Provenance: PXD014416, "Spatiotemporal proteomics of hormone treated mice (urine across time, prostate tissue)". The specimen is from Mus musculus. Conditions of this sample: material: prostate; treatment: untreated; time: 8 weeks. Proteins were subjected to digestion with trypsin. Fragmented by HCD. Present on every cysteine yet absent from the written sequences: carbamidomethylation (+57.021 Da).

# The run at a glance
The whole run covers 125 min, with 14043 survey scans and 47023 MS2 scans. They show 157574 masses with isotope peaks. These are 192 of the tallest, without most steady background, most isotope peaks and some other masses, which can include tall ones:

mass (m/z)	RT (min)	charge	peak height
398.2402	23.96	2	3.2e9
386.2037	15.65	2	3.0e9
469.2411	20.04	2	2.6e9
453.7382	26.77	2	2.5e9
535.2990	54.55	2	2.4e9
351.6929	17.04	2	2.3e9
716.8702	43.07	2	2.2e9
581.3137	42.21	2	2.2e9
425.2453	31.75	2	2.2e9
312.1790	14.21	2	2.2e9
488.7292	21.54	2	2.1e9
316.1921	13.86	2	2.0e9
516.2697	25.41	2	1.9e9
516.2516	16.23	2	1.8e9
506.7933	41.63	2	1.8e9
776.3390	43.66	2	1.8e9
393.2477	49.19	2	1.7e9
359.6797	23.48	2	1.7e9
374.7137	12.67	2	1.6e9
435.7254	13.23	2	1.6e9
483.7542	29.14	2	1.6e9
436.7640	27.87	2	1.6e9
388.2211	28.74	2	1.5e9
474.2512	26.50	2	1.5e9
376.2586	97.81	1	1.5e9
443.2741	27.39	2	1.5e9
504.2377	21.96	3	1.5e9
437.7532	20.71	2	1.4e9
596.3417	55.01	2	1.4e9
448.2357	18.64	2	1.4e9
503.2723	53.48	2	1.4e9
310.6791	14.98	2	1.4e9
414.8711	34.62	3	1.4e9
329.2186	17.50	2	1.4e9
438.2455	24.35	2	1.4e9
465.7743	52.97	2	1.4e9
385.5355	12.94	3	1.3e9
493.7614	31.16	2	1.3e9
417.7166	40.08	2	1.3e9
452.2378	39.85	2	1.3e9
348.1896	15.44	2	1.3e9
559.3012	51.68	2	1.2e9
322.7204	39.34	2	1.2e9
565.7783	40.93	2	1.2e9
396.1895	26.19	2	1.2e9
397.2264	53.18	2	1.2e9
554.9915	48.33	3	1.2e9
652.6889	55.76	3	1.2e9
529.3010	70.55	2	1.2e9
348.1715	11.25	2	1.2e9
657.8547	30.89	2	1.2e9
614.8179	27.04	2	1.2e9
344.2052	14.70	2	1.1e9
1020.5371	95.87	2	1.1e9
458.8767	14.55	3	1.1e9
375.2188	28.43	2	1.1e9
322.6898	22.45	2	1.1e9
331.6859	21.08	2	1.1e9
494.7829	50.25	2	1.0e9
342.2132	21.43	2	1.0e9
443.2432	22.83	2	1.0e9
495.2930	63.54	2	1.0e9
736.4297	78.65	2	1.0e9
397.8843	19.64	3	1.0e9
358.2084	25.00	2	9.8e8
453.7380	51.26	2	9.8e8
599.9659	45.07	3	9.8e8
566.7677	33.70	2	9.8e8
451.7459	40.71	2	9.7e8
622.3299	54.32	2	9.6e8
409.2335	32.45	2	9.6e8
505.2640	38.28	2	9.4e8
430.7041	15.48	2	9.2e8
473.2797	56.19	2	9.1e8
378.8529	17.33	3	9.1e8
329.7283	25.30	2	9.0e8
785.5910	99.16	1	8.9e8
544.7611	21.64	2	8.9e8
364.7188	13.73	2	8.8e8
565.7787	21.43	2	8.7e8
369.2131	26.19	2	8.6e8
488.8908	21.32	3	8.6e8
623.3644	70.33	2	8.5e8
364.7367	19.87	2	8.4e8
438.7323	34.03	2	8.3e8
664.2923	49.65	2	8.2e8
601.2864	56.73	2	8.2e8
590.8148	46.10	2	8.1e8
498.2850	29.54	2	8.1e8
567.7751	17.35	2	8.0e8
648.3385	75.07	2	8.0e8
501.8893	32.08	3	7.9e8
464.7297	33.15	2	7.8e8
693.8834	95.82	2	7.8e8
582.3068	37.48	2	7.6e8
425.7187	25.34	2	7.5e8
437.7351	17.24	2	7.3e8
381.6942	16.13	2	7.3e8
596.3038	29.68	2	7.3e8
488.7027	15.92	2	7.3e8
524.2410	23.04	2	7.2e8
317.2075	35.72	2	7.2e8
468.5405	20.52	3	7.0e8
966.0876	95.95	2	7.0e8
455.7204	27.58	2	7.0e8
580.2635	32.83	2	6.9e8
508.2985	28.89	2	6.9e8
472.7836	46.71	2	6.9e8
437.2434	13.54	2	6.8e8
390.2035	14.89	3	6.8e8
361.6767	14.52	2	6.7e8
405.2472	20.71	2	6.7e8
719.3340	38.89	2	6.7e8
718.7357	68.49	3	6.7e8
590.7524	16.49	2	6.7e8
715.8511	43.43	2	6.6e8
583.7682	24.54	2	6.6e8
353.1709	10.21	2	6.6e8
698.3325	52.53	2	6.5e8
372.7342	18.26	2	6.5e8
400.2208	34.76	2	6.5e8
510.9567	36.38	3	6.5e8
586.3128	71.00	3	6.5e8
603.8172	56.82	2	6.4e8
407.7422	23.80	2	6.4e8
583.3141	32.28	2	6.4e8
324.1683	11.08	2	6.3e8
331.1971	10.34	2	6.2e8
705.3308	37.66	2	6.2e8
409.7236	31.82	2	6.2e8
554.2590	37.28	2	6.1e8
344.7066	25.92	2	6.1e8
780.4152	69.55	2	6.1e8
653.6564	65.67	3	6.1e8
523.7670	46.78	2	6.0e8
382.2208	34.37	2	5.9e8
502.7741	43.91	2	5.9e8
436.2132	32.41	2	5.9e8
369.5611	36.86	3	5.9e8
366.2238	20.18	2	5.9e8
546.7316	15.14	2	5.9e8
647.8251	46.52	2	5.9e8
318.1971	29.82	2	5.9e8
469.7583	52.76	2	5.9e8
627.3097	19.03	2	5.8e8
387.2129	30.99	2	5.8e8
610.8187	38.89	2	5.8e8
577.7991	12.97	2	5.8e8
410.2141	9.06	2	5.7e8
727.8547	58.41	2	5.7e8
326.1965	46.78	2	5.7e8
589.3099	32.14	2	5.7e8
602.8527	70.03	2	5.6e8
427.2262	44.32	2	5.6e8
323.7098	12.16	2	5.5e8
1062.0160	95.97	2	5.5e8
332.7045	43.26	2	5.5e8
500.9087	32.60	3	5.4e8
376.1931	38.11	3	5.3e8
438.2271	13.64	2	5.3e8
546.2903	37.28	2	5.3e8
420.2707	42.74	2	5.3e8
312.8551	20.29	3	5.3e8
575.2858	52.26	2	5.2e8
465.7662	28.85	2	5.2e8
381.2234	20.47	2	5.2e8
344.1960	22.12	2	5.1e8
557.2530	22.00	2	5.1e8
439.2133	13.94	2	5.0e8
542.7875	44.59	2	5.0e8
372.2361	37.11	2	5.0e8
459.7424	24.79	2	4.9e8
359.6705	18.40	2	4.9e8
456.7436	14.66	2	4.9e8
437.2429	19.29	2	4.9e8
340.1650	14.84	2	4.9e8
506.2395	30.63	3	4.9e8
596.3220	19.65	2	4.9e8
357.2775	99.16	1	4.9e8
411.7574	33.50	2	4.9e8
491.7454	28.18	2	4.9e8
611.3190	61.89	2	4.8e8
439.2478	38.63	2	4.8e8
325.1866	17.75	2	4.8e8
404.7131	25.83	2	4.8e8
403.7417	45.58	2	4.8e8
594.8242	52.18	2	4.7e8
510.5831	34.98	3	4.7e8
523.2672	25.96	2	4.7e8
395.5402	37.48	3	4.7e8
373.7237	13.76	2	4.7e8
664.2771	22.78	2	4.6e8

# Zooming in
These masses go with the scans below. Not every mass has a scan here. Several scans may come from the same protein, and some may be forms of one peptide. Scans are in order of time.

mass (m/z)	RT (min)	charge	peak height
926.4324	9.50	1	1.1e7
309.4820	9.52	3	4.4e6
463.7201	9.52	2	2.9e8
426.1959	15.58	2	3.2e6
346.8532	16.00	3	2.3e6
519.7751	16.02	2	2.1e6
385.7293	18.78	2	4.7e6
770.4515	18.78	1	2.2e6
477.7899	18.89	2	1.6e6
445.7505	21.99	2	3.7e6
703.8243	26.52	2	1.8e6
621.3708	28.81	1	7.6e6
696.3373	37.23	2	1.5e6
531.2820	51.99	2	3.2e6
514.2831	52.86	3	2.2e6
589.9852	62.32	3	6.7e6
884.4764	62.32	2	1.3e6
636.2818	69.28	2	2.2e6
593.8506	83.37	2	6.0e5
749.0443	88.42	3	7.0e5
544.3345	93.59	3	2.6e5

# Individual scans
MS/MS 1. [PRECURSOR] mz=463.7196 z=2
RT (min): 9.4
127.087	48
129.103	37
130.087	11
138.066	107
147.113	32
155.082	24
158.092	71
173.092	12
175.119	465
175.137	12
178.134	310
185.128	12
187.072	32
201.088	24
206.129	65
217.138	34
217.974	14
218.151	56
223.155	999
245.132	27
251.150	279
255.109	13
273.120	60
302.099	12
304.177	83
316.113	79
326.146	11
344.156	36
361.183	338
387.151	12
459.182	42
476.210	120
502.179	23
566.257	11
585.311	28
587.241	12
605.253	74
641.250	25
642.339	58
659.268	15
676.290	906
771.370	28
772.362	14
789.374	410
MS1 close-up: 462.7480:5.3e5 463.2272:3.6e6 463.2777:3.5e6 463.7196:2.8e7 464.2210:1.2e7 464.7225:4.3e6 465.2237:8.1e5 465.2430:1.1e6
Best candidate: HIAEDADR [99%]
Protein: Tropomyosin alpha-1 chain (Tpm1, P58771)
Assigned peaks: a_2 = 223.155, y_6 = 676.290, y_1 = 175.119, y_7 = 789.374, y_3 = 361.183, b_2 = 251.150, y_4 = 476.210, b_3-H2O = 304.177, AED internal = 316.113, y_5 = 605.253, y_1-NH3 = 158.092, y_2-NH3 = 273.120, y_4-NH3 = 459.182, y_3-NH3 = 344.156, DA internal = 187.072, y_7-H2O = 771.370, AE internal = 201.088, y_6-NH3 = 659.268, IA internal = 185.128, AE-CO internal = 173.092, DAD internal = 302.099, AEDA internal = 387.151, y_5-H2O = 587.241, b_5 = 566.257

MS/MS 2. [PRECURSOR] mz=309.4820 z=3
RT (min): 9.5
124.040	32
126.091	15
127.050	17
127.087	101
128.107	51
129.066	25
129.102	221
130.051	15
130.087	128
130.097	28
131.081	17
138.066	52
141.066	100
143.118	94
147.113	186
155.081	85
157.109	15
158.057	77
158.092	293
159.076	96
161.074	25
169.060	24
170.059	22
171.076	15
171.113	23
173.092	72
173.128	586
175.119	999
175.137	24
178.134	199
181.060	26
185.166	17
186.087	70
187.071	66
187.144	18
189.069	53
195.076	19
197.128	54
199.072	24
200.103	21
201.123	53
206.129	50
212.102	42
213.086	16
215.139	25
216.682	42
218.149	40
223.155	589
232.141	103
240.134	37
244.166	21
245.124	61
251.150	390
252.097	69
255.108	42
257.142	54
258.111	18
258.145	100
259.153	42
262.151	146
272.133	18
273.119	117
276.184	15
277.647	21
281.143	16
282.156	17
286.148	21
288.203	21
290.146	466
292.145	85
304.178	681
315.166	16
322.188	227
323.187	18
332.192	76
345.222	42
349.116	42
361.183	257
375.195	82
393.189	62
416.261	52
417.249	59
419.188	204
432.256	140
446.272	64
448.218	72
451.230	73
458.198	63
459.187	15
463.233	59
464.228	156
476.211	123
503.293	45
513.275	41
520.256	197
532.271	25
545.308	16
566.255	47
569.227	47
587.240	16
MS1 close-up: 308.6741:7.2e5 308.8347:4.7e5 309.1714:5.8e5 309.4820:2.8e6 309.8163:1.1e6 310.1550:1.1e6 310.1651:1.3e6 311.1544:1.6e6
The same neutral mass as scan 1, at another charge and at about the same time. The peaks in common include that scan's b_2, b_5, y_1, y_3 and y_4.
Best candidate: HIAEDADR [99%]
Protein: Tropomyosin alpha-1 chain (Tpm1, P58771)
Assigned peaks: y_1 = 175.119, b_3-H2O = 304.178, a_2 = 223.155, y_2 = 290.146, b_2 = 251.150, y_1-NH3 = 158.092, y_3 = 361.183, b_3 = 322.188, y_4 = 476.211, y_2-NH3 = 273.119, DA-CO internal = 159.076, b_4 = 451.230, DA internal = 187.071, y_4-H2O = 458.198, b_5 = 566.255, y_2-H2O = 272.133, y_5-H2O = 587.240, y_4-NH3 = 459.187, y_1-H2O = 157.109

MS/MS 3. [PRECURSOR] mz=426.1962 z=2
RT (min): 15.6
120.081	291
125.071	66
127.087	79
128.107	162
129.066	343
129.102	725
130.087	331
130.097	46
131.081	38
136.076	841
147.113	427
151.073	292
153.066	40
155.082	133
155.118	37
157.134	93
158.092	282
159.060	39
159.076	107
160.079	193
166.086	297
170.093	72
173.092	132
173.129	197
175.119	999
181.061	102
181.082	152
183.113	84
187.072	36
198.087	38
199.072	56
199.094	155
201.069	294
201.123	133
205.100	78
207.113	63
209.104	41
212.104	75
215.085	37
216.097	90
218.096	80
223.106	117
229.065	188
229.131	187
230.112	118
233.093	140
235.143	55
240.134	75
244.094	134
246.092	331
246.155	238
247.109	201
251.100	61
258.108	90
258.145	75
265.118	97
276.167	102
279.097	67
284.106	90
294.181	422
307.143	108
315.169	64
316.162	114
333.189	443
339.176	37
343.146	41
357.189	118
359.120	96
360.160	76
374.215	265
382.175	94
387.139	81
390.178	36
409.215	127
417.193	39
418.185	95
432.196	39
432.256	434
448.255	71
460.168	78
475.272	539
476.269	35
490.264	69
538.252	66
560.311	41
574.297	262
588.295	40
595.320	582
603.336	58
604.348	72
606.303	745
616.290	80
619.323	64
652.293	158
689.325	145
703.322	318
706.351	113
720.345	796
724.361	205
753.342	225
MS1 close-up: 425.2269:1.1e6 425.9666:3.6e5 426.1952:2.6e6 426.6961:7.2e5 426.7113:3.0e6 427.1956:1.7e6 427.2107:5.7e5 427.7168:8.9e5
Best candidate: MNMTQAR [99%]
Protein: Erlin-1 (Erlin1, Q91X78)
Assigned peaks: y_1 = 175.119, y_6 = 720.345, y_5 = 606.303, b_2 = 246.092, y_6-NH3 = 703.322, y_1-NH3 = 158.092, y_3 = 374.215, y_2 = 246.155, b_2-NH3 = 229.065, y_2-NH3 = 229.131, y_3-NH3 = 357.189, b_3-H2O = 359.120, a_2 = 218.096, b_4-H2O = 460.168, y_5-H2O = 588.295, precursor-H2O++ = 417.193

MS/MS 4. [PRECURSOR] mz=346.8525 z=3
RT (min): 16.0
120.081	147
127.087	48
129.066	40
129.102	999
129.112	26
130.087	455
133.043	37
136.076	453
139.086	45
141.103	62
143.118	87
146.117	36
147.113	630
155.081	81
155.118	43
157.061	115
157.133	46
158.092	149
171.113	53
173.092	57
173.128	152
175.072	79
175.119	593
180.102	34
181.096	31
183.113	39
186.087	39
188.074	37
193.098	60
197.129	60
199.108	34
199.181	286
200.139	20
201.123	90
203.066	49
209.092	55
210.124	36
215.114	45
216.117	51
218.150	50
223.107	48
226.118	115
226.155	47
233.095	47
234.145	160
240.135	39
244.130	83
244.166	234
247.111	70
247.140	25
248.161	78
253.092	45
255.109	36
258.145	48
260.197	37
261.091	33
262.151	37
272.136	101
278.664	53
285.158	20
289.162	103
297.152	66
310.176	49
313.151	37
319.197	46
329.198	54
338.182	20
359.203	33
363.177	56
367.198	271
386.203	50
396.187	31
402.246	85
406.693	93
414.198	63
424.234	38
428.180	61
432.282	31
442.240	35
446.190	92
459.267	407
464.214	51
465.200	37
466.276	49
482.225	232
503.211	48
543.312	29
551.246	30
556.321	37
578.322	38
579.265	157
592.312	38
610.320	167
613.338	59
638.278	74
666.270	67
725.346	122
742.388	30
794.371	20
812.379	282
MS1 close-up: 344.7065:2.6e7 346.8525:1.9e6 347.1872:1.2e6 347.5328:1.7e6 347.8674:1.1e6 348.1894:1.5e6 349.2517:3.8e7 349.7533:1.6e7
Best candidate: IISDKDGYK [99%]
Protein: Dipeptidyl peptidase 4 (Dpp4, P28843)
Assigned peaks: y_1-H2O = 129.102, y_1 = 147.113, y_1-NH3 = 130.087, imm. Y = 136.076, a_2 = 199.181, y_7 = 812.379, y_3 = 367.198, y_4 = 482.225, y_5 = 610.320, y_6 = 725.346, y_7++ = 406.693, SDKD internal = 446.190, y_5-NH3++ = 297.152, y_6++ = 363.177, y_4-H2O = 464.214, y_2 = 310.176, y_5-H2O = 592.312, y_4-NH3 = 465.200, y_7-H2O = 794.371

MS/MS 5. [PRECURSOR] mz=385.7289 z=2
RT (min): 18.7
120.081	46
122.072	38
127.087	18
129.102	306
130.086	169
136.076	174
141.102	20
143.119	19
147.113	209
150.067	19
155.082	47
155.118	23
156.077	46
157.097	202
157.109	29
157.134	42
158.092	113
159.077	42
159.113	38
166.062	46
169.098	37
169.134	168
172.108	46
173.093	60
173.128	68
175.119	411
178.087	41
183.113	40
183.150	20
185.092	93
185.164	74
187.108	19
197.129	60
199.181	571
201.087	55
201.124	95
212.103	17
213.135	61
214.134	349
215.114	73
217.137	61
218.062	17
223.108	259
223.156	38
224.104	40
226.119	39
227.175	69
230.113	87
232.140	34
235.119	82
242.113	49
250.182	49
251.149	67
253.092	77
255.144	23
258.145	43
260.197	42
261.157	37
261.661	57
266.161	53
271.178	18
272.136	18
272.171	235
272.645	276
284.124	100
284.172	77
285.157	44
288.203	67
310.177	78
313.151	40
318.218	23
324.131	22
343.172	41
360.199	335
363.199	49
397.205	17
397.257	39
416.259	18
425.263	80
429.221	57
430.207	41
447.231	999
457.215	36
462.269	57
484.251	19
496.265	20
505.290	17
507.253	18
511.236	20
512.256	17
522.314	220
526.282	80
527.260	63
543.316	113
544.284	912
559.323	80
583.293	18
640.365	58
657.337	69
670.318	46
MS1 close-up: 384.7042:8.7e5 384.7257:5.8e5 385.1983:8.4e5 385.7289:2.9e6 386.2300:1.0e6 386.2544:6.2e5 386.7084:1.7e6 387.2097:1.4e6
Best candidate: LIPSGAGR [95%]
Protein: Prenylated Rab acceptor protein 1 (Rabac1, Q9Z0S9)
Assigned peaks: y_5 = 447.231, y_6 = 544.284, a_2 = 199.181, y_1 = 175.119, y_4 = 360.199, y_6++ = 272.645, PS-CO internal = 157.097, y_1-NH3 = 158.092, PS internal = 185.092, y_2-NH3 = 215.114, b_2 = 227.175, y_6-NH3 = 527.260, y_5-H2O = 429.221, PSG internal = 242.113, y_4-NH3 = 343.172, y_5-NH3 = 430.207, PSGA internal = 313.151, PSG-H2O internal = 224.104, y_2 = 232.140, y_1-H2O = 157.109

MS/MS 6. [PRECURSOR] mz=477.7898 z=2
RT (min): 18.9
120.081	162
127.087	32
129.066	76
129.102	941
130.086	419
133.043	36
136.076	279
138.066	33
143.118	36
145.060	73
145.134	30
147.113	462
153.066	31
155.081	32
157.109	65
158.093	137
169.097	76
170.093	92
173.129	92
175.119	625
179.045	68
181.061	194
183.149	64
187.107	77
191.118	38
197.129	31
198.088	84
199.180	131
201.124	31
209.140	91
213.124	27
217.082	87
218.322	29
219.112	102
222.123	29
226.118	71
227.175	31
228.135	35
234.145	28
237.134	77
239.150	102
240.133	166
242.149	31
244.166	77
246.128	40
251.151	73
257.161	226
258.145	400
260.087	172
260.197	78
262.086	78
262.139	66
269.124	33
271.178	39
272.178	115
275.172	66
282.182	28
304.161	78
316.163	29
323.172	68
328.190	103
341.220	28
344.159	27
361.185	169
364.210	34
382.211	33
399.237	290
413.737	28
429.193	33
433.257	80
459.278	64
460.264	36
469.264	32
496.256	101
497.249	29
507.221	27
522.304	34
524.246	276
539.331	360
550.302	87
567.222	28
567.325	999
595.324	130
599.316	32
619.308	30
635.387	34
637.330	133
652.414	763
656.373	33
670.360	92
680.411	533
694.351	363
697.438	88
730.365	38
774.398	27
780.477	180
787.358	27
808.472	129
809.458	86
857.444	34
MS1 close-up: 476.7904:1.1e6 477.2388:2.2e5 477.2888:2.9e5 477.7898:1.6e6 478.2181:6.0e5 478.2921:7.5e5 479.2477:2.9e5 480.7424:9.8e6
Best candidate: RLEPAIQK [90%]
Protein: Syntaxin-17 (Stx17, Q9D0I4)
Assigned peaks: b_5 = 567.325, y_1-H2O = 129.102, a_6 = 652.414, b_6 = 680.411, y_1 = 147.113, y_1-NH3 = 130.086, y_2-NH3 = 258.145, a_5 = 539.331, b_3 = 399.237, y_2-H2O = 257.161, a_7 = 780.477, b_4-NH3++ = 240.133, b_7 = 808.472, b_5-NH3 = 550.302, y_2 = 275.172, b_3-NH3 = 382.211, PAI internal = 282.182

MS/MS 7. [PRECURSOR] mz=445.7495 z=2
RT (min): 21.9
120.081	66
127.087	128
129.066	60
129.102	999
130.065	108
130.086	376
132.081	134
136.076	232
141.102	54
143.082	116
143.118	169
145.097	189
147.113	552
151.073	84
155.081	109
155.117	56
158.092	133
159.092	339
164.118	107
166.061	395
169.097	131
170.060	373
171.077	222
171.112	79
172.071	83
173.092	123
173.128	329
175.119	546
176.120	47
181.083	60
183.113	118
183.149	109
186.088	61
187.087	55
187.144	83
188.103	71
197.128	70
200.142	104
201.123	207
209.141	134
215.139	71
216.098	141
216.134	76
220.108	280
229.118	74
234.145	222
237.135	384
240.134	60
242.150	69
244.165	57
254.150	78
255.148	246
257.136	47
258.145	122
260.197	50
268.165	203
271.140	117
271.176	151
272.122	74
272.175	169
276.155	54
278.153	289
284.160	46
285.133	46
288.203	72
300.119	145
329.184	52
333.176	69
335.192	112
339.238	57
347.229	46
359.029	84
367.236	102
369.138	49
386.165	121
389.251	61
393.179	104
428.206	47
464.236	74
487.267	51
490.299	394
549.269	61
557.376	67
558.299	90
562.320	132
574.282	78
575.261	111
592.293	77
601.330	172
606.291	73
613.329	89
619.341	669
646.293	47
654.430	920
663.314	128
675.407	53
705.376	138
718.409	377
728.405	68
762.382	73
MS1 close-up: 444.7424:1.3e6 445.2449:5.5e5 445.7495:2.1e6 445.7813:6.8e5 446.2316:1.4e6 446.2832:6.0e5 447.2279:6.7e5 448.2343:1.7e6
Best candidate: ATVETTLR [99%]
Protein: Cingulin (Cgn, P59242)
Assigned peaks: y_5 = 619.341, y_1 = 175.119, y_4 = 490.299, y_6 = 718.409, a_2 = 145.097, y_5-H2O = 601.330, y_2-NH3 = 271.176, y_1-NH3 = 158.092, b_2 = 173.092, b_2-H2O = 155.081, b_3-H2O = 254.150, y_2 = 288.203, y_3 = 389.251, a_3 = 244.165, y_1 M+1 = 176.120

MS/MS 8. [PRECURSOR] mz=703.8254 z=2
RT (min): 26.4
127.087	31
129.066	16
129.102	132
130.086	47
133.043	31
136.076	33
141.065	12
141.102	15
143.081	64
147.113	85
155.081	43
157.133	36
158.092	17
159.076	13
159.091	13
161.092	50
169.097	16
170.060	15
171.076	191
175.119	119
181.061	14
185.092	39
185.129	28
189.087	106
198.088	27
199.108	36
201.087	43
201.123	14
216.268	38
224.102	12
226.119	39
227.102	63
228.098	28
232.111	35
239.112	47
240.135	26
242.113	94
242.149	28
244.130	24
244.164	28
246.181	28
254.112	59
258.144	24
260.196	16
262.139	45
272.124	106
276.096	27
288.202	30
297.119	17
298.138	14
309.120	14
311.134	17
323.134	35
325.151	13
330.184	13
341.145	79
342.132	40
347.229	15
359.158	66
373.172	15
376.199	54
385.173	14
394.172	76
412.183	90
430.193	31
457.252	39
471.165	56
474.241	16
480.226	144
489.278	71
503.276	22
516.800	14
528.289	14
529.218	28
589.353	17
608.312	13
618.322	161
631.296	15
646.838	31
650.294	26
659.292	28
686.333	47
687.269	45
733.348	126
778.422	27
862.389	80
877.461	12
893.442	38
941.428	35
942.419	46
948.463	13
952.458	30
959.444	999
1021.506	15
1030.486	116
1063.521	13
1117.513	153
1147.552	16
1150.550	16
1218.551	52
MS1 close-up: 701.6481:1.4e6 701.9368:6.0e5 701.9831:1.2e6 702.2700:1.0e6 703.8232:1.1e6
Best candidate: STTSAPEDEISNR [99%]
Protein: PRKC apoptosis WT1 regulator protein (Pawr, Q925B0)
Assigned peaks: y_8 = 959.444, b_2-H2O = 171.076, y_5 = 618.322, y_10 = 1117.513, y_8++ = 480.226, y_6 = 733.348, y_1 = 175.119, y_9 = 1030.486, b_2 = 189.087, b_3-H2O = 272.124, y_7 = 862.389, y_4 = 489.278, b_4-H2O = 359.158, PE internal = 227.102, y_3 = 376.199, y_11 = 1218.551, a_2 = 161.092, y_8-NH3 = 942.419, a_3 = 262.139, PED internal = 342.132, PE-CO internal = 199.108, y_8-H2O = 941.428, b_5-H2O = 430.193, y_1-NH3 = 158.092, AP internal = 169.097, AP-CO internal = 141.102, SAPE internal = 385.173, APE internal = 298.138, IS internal = 201.123, SA internal = 159.076, SA-H2O internal = 141.065

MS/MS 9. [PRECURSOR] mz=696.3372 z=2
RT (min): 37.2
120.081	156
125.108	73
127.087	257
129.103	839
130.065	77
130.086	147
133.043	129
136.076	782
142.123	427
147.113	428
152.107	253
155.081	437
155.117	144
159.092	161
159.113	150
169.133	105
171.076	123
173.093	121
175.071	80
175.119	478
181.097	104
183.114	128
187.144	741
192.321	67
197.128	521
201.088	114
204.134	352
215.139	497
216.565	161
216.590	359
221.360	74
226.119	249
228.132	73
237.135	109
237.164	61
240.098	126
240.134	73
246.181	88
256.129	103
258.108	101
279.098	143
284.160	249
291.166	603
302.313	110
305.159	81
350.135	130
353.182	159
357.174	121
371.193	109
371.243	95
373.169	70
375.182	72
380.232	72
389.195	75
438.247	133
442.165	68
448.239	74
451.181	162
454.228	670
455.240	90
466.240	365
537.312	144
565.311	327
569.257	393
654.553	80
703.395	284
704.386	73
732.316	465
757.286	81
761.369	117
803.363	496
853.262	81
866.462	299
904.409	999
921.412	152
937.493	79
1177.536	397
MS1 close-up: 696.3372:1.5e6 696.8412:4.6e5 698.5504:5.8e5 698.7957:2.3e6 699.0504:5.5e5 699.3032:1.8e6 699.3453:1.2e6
Best candidate: LTSSVTAYDYSGK [99%]
Protein: Cytochrome c oxidase subunit 7A2-like, mitochondrial (Cox7a2l, Q61387)
Assigned peaks: y_8 = 904.409, y_1-H2O = 129.103, imm. Y = 136.076, a_2 = 187.144, y_4 = 454.228, y_3 = 291.166, b_2-H2O = 197.128, b_2 = 215.139, y_7 = 803.363, y_6 = 732.316, TA-H2O internal = 155.081, y_1 = 147.113, y_11 = 1177.536, y_5 = 569.257, y_2 = 204.134, b_3-H2O = 284.160, TAYD internal = 451.181, y_1-NH3 = 130.086, YD internal = 279.098, AYD internal = 350.135, TA internal = 173.093, b_4-H2O = 371.193, SS internal = 175.071

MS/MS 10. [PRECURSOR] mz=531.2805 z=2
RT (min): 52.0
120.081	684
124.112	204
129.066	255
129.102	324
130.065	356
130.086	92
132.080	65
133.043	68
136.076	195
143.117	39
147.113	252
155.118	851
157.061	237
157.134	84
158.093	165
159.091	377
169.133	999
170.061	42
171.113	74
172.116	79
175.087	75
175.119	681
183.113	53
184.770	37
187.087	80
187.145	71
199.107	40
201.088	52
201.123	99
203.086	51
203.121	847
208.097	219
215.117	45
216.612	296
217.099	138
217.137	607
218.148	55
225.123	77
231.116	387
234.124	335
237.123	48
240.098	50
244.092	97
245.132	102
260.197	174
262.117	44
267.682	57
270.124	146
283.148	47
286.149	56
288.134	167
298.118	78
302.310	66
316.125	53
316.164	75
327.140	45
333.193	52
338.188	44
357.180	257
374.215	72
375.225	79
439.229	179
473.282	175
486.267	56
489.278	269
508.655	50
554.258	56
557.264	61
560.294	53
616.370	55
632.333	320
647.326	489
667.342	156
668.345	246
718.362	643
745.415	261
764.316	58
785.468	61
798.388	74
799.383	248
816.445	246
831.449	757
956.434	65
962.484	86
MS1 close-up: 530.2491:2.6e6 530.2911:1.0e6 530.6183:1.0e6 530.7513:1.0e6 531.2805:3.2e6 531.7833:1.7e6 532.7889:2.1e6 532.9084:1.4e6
Best candidate: VMLASWAQR [99%]
Protein: Ribosyldihydronicotinamide dehydrogenase [quinone] (Nqo2, Q9JI75)
Assigned peaks: a_2 = 203.121, y_7 = 831.449, y_1 = 175.119, y_6 = 718.362, y_5 = 647.326, b_2 = 231.116, imm. W = 159.091, y_1-NH3 = 158.093, y_8 = 962.484, y_3 = 374.215, y_2-NH3 = 286.149, y_4 = 560.294

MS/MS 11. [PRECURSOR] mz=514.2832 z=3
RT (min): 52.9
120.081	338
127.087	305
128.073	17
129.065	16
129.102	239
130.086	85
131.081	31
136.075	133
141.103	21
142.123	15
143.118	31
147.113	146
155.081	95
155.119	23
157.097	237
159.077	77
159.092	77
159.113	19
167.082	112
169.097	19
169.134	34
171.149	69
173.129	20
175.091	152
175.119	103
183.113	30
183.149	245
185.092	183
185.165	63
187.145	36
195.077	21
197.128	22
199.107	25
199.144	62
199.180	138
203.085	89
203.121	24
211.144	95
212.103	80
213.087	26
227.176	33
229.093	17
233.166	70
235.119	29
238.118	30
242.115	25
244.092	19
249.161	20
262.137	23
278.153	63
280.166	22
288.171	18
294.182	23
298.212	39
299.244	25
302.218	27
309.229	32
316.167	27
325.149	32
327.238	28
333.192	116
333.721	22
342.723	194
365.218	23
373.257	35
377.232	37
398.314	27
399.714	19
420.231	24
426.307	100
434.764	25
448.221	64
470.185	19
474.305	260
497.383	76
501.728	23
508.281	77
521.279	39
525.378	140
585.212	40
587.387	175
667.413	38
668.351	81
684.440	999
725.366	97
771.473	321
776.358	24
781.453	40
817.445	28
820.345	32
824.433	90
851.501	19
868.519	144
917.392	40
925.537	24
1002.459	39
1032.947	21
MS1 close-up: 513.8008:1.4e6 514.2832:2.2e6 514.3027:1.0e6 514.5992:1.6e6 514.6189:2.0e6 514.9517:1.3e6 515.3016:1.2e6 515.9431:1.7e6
Best candidate: KVVVVVPNEEDWK [90%]
Protein: Heterogeneous nuclear ribonucleoprotein U-like protein 2 (Hnrnpul2, Q00PI9)
Assigned peaks: y_1-H2O = 129.102, y_1 = 147.113, b_5 = 525.378, y_2 = 333.192, b_4 = 426.307, b_2-NH3 = 211.144, y_1-NH3 = 130.086, imm. W = 159.092, precursor-H2O+++ = 508.281, a_5 = 497.383, y_3 = 448.221, y_7 = 917.392, y_6 = 820.345, b_3-H2O = 309.229, b_3 = 327.238, y_2-NH3 = 316.167, a_4 = 398.314, a_3 = 299.244, b_3-H2O++ = 155.119

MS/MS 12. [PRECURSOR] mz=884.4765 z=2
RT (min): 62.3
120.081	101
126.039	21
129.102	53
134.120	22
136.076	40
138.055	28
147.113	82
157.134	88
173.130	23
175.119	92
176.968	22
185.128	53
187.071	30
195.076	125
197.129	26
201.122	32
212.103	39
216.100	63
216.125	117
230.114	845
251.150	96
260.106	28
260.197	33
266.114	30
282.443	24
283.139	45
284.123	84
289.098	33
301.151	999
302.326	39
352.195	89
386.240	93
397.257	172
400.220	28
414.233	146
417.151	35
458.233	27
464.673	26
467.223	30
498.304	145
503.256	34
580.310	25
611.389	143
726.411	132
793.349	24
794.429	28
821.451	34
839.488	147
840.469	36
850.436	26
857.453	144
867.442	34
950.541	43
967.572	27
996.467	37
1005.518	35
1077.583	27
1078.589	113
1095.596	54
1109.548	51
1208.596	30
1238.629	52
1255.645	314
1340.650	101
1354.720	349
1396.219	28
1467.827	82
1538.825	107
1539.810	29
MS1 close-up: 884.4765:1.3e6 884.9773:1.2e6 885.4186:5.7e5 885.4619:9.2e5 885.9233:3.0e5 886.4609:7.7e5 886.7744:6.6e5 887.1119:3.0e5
Best candidate: TQAIVCQQLDLTHLK [99%]
Protein: ATP-binding cassette sub-family E member 1 (Abce1, P61222)
Assigned peaks: b_3 = 301.151, b_2 = 230.114, y_11 = 1354.720, y_10 = 1255.645, y_3 = 397.257, y_7 = 839.488, b_4 = 414.233, y_4 = 498.304, y_5 = 611.389, y_6 = 726.411, y_9-NH3 = 1078.589, y_13 = 1538.825, HL internal = 251.150, a_4 = 386.240, LTH internal = 352.195, AI-CO internal = 157.134, b_3-NH3 = 284.123, y_1 = 147.113, y_9 = 1095.596, y_1-H2O = 129.102, AI internal = 185.128, y_10-NH3 = 1238.629, b_3-H2O = 283.139, y_8-NH3 = 950.541, b_2-H2O = 212.103, CQ internal = 289.098, y_2 = 260.197, DLTH internal = 467.223, VC internal = 260.106, y_8 = 967.572

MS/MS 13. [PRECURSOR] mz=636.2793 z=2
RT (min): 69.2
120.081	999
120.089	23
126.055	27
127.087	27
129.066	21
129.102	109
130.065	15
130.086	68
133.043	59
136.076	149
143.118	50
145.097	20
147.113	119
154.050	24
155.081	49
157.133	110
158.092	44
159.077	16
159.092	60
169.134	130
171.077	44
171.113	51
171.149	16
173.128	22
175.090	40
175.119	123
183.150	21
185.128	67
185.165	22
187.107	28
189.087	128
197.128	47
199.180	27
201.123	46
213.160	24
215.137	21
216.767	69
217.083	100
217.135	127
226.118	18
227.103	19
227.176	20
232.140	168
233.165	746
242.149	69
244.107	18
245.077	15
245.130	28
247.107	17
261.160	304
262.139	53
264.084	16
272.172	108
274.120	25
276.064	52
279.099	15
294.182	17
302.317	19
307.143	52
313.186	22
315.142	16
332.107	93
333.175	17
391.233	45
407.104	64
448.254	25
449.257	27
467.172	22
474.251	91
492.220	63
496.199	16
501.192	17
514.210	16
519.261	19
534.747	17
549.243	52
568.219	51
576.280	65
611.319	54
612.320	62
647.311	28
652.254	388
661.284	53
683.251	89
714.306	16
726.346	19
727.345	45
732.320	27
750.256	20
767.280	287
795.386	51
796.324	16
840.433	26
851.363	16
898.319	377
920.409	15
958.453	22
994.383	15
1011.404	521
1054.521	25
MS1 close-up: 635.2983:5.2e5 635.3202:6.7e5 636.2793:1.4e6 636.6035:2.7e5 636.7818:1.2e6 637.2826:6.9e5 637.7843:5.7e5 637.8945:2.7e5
Best candidate: FILMDCMEGR [99%]
Protein: Ragulator complex protein LAMTOR2 (Lamtor2, Q9JHS3)
Assigned peaks: imm. F = 120.081, a_2 = 233.165, y_8 = 1011.404, y_5 = 652.254, y_7 = 898.319, b_2 = 261.160, y_6 = 767.280, y_2 = 232.140, LM-CO internal = 217.135, y_1 = 175.119, MDC internal = 407.104, y_4 = 492.220, imm. C(cam) = 133.043, DC internal = 276.064, y_1-NH3 = 158.092, LM internal = 245.130, IL-CO internal = 199.180, IL internal = 227.176, y_6-NH3 = 750.256, y_8-NH3 = 994.383
Another precursor seems to contribute: SEDVLDYGPFK/2 at m/z 635.30, with y_1 = 147.113, b_2 = 217.083, y_2 = 294.182, b_3 = 332.107, y_3 = 391.233, y_4 = 448.254, y_5 = 611.319, y_6 = 726.346

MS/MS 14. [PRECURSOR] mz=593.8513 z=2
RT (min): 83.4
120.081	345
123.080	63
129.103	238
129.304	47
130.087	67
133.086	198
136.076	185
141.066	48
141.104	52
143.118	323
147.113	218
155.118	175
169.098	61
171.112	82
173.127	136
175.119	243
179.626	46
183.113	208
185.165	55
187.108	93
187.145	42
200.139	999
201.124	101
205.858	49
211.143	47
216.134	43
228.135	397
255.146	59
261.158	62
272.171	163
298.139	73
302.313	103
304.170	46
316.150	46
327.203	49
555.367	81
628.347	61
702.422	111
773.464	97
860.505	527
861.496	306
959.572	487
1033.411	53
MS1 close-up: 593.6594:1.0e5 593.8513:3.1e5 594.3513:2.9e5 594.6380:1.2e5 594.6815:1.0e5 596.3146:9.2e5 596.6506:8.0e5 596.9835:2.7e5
Best candidate: NIVSAFGIIPR [99%]
Protein: Pseudouridylate synthase 7 homolog (Pus7, Q91VU7)
Assigned peaks: a_2 = 200.139, y_8 = 860.505, y_9 = 959.572, b_2 = 228.135, imm. F = 120.081, GI-CO internal = 143.118, y_1 = 175.119, y_2 = 272.171, y_6 = 702.422, y_7 = 773.464, VS internal = 187.108, GI internal = 171.112, y_5 = 555.367, VS-H2O internal = 169.098, y_2-NH3 = 255.146, b_3 = 327.203, IP internal = 211.143

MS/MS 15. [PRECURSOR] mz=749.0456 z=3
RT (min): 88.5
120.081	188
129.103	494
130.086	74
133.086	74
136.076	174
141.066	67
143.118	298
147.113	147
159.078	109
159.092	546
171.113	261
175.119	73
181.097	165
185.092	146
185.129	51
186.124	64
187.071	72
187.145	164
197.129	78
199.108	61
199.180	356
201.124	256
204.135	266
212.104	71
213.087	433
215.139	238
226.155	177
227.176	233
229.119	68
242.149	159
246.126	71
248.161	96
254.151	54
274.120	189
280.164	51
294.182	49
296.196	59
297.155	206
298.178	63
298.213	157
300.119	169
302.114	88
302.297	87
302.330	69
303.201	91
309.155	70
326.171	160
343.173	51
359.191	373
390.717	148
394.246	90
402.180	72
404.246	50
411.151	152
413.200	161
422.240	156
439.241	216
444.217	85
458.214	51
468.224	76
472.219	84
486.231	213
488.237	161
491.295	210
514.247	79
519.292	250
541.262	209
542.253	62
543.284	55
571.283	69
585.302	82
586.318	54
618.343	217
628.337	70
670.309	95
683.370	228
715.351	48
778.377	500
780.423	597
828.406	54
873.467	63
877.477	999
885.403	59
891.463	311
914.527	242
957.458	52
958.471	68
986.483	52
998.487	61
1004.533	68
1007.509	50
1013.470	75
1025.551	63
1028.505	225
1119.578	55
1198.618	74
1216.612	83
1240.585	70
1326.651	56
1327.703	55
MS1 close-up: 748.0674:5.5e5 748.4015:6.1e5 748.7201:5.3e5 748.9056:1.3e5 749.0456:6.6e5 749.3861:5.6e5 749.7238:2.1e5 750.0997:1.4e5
Best candidate: no peptide assigned
Seems to contain ions of: EIWGVEPSDLQIPPPNLPKD/3 at m/z 748.72, with y_3 = 359.191, b_5 = 585.302, y_5 = 586.318, y_6 = 683.370, y_7 = 780.423, y_8 = 877.477

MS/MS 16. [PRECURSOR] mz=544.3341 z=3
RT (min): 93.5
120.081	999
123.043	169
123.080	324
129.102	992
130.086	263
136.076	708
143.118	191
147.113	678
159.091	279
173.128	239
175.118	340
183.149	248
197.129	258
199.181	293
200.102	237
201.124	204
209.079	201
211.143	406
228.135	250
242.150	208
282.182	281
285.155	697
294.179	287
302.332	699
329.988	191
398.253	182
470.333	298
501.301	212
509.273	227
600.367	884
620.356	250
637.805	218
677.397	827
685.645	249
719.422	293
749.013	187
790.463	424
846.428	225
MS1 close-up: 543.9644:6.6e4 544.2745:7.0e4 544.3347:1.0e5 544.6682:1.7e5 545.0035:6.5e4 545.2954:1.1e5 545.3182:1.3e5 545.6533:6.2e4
Best candidate: unassigned

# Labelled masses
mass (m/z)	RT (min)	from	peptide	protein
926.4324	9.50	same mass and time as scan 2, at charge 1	HIAEDADR	Tpm1
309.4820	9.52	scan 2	HIAEDADR	Tpm1
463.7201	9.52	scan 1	HIAEDADR	Tpm1
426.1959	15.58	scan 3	MNMTQAR	Erlin1
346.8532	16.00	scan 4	IISDKDGYK	Dpp4
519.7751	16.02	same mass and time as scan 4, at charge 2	IISDKDGYK	Dpp4
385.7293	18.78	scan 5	LIPSGAGR	Rabac1
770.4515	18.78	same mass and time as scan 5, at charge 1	LIPSGAGR	Rabac1
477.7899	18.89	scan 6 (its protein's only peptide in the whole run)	RLEPAIQK	Stx17 (rests on one peptide)
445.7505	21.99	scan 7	ATVETTLR	Cgn
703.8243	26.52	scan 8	STTSAPEDEISNR	Pawr
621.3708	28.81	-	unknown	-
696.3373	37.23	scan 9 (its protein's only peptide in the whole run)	LTSSVTAYDYSGK	Cox7a2l (rests on one peptide)
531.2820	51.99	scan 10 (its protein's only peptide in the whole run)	VMLASWAQR	Nqo2 (rests on one peptide)
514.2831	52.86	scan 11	KVVVVVPNEEDWK	Hnrnpul2
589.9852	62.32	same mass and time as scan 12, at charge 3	TQAIVCQQLDLTHLK	Abce1
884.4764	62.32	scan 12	TQAIVCQQLDLTHLK	Abce1
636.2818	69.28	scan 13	FILMDCMEGR	Lamtor2
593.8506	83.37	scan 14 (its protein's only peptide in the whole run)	NIVSAFGIIPR	Pus7 (rests on one peptide)
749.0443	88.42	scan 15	unknown	-
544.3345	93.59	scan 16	unknown	-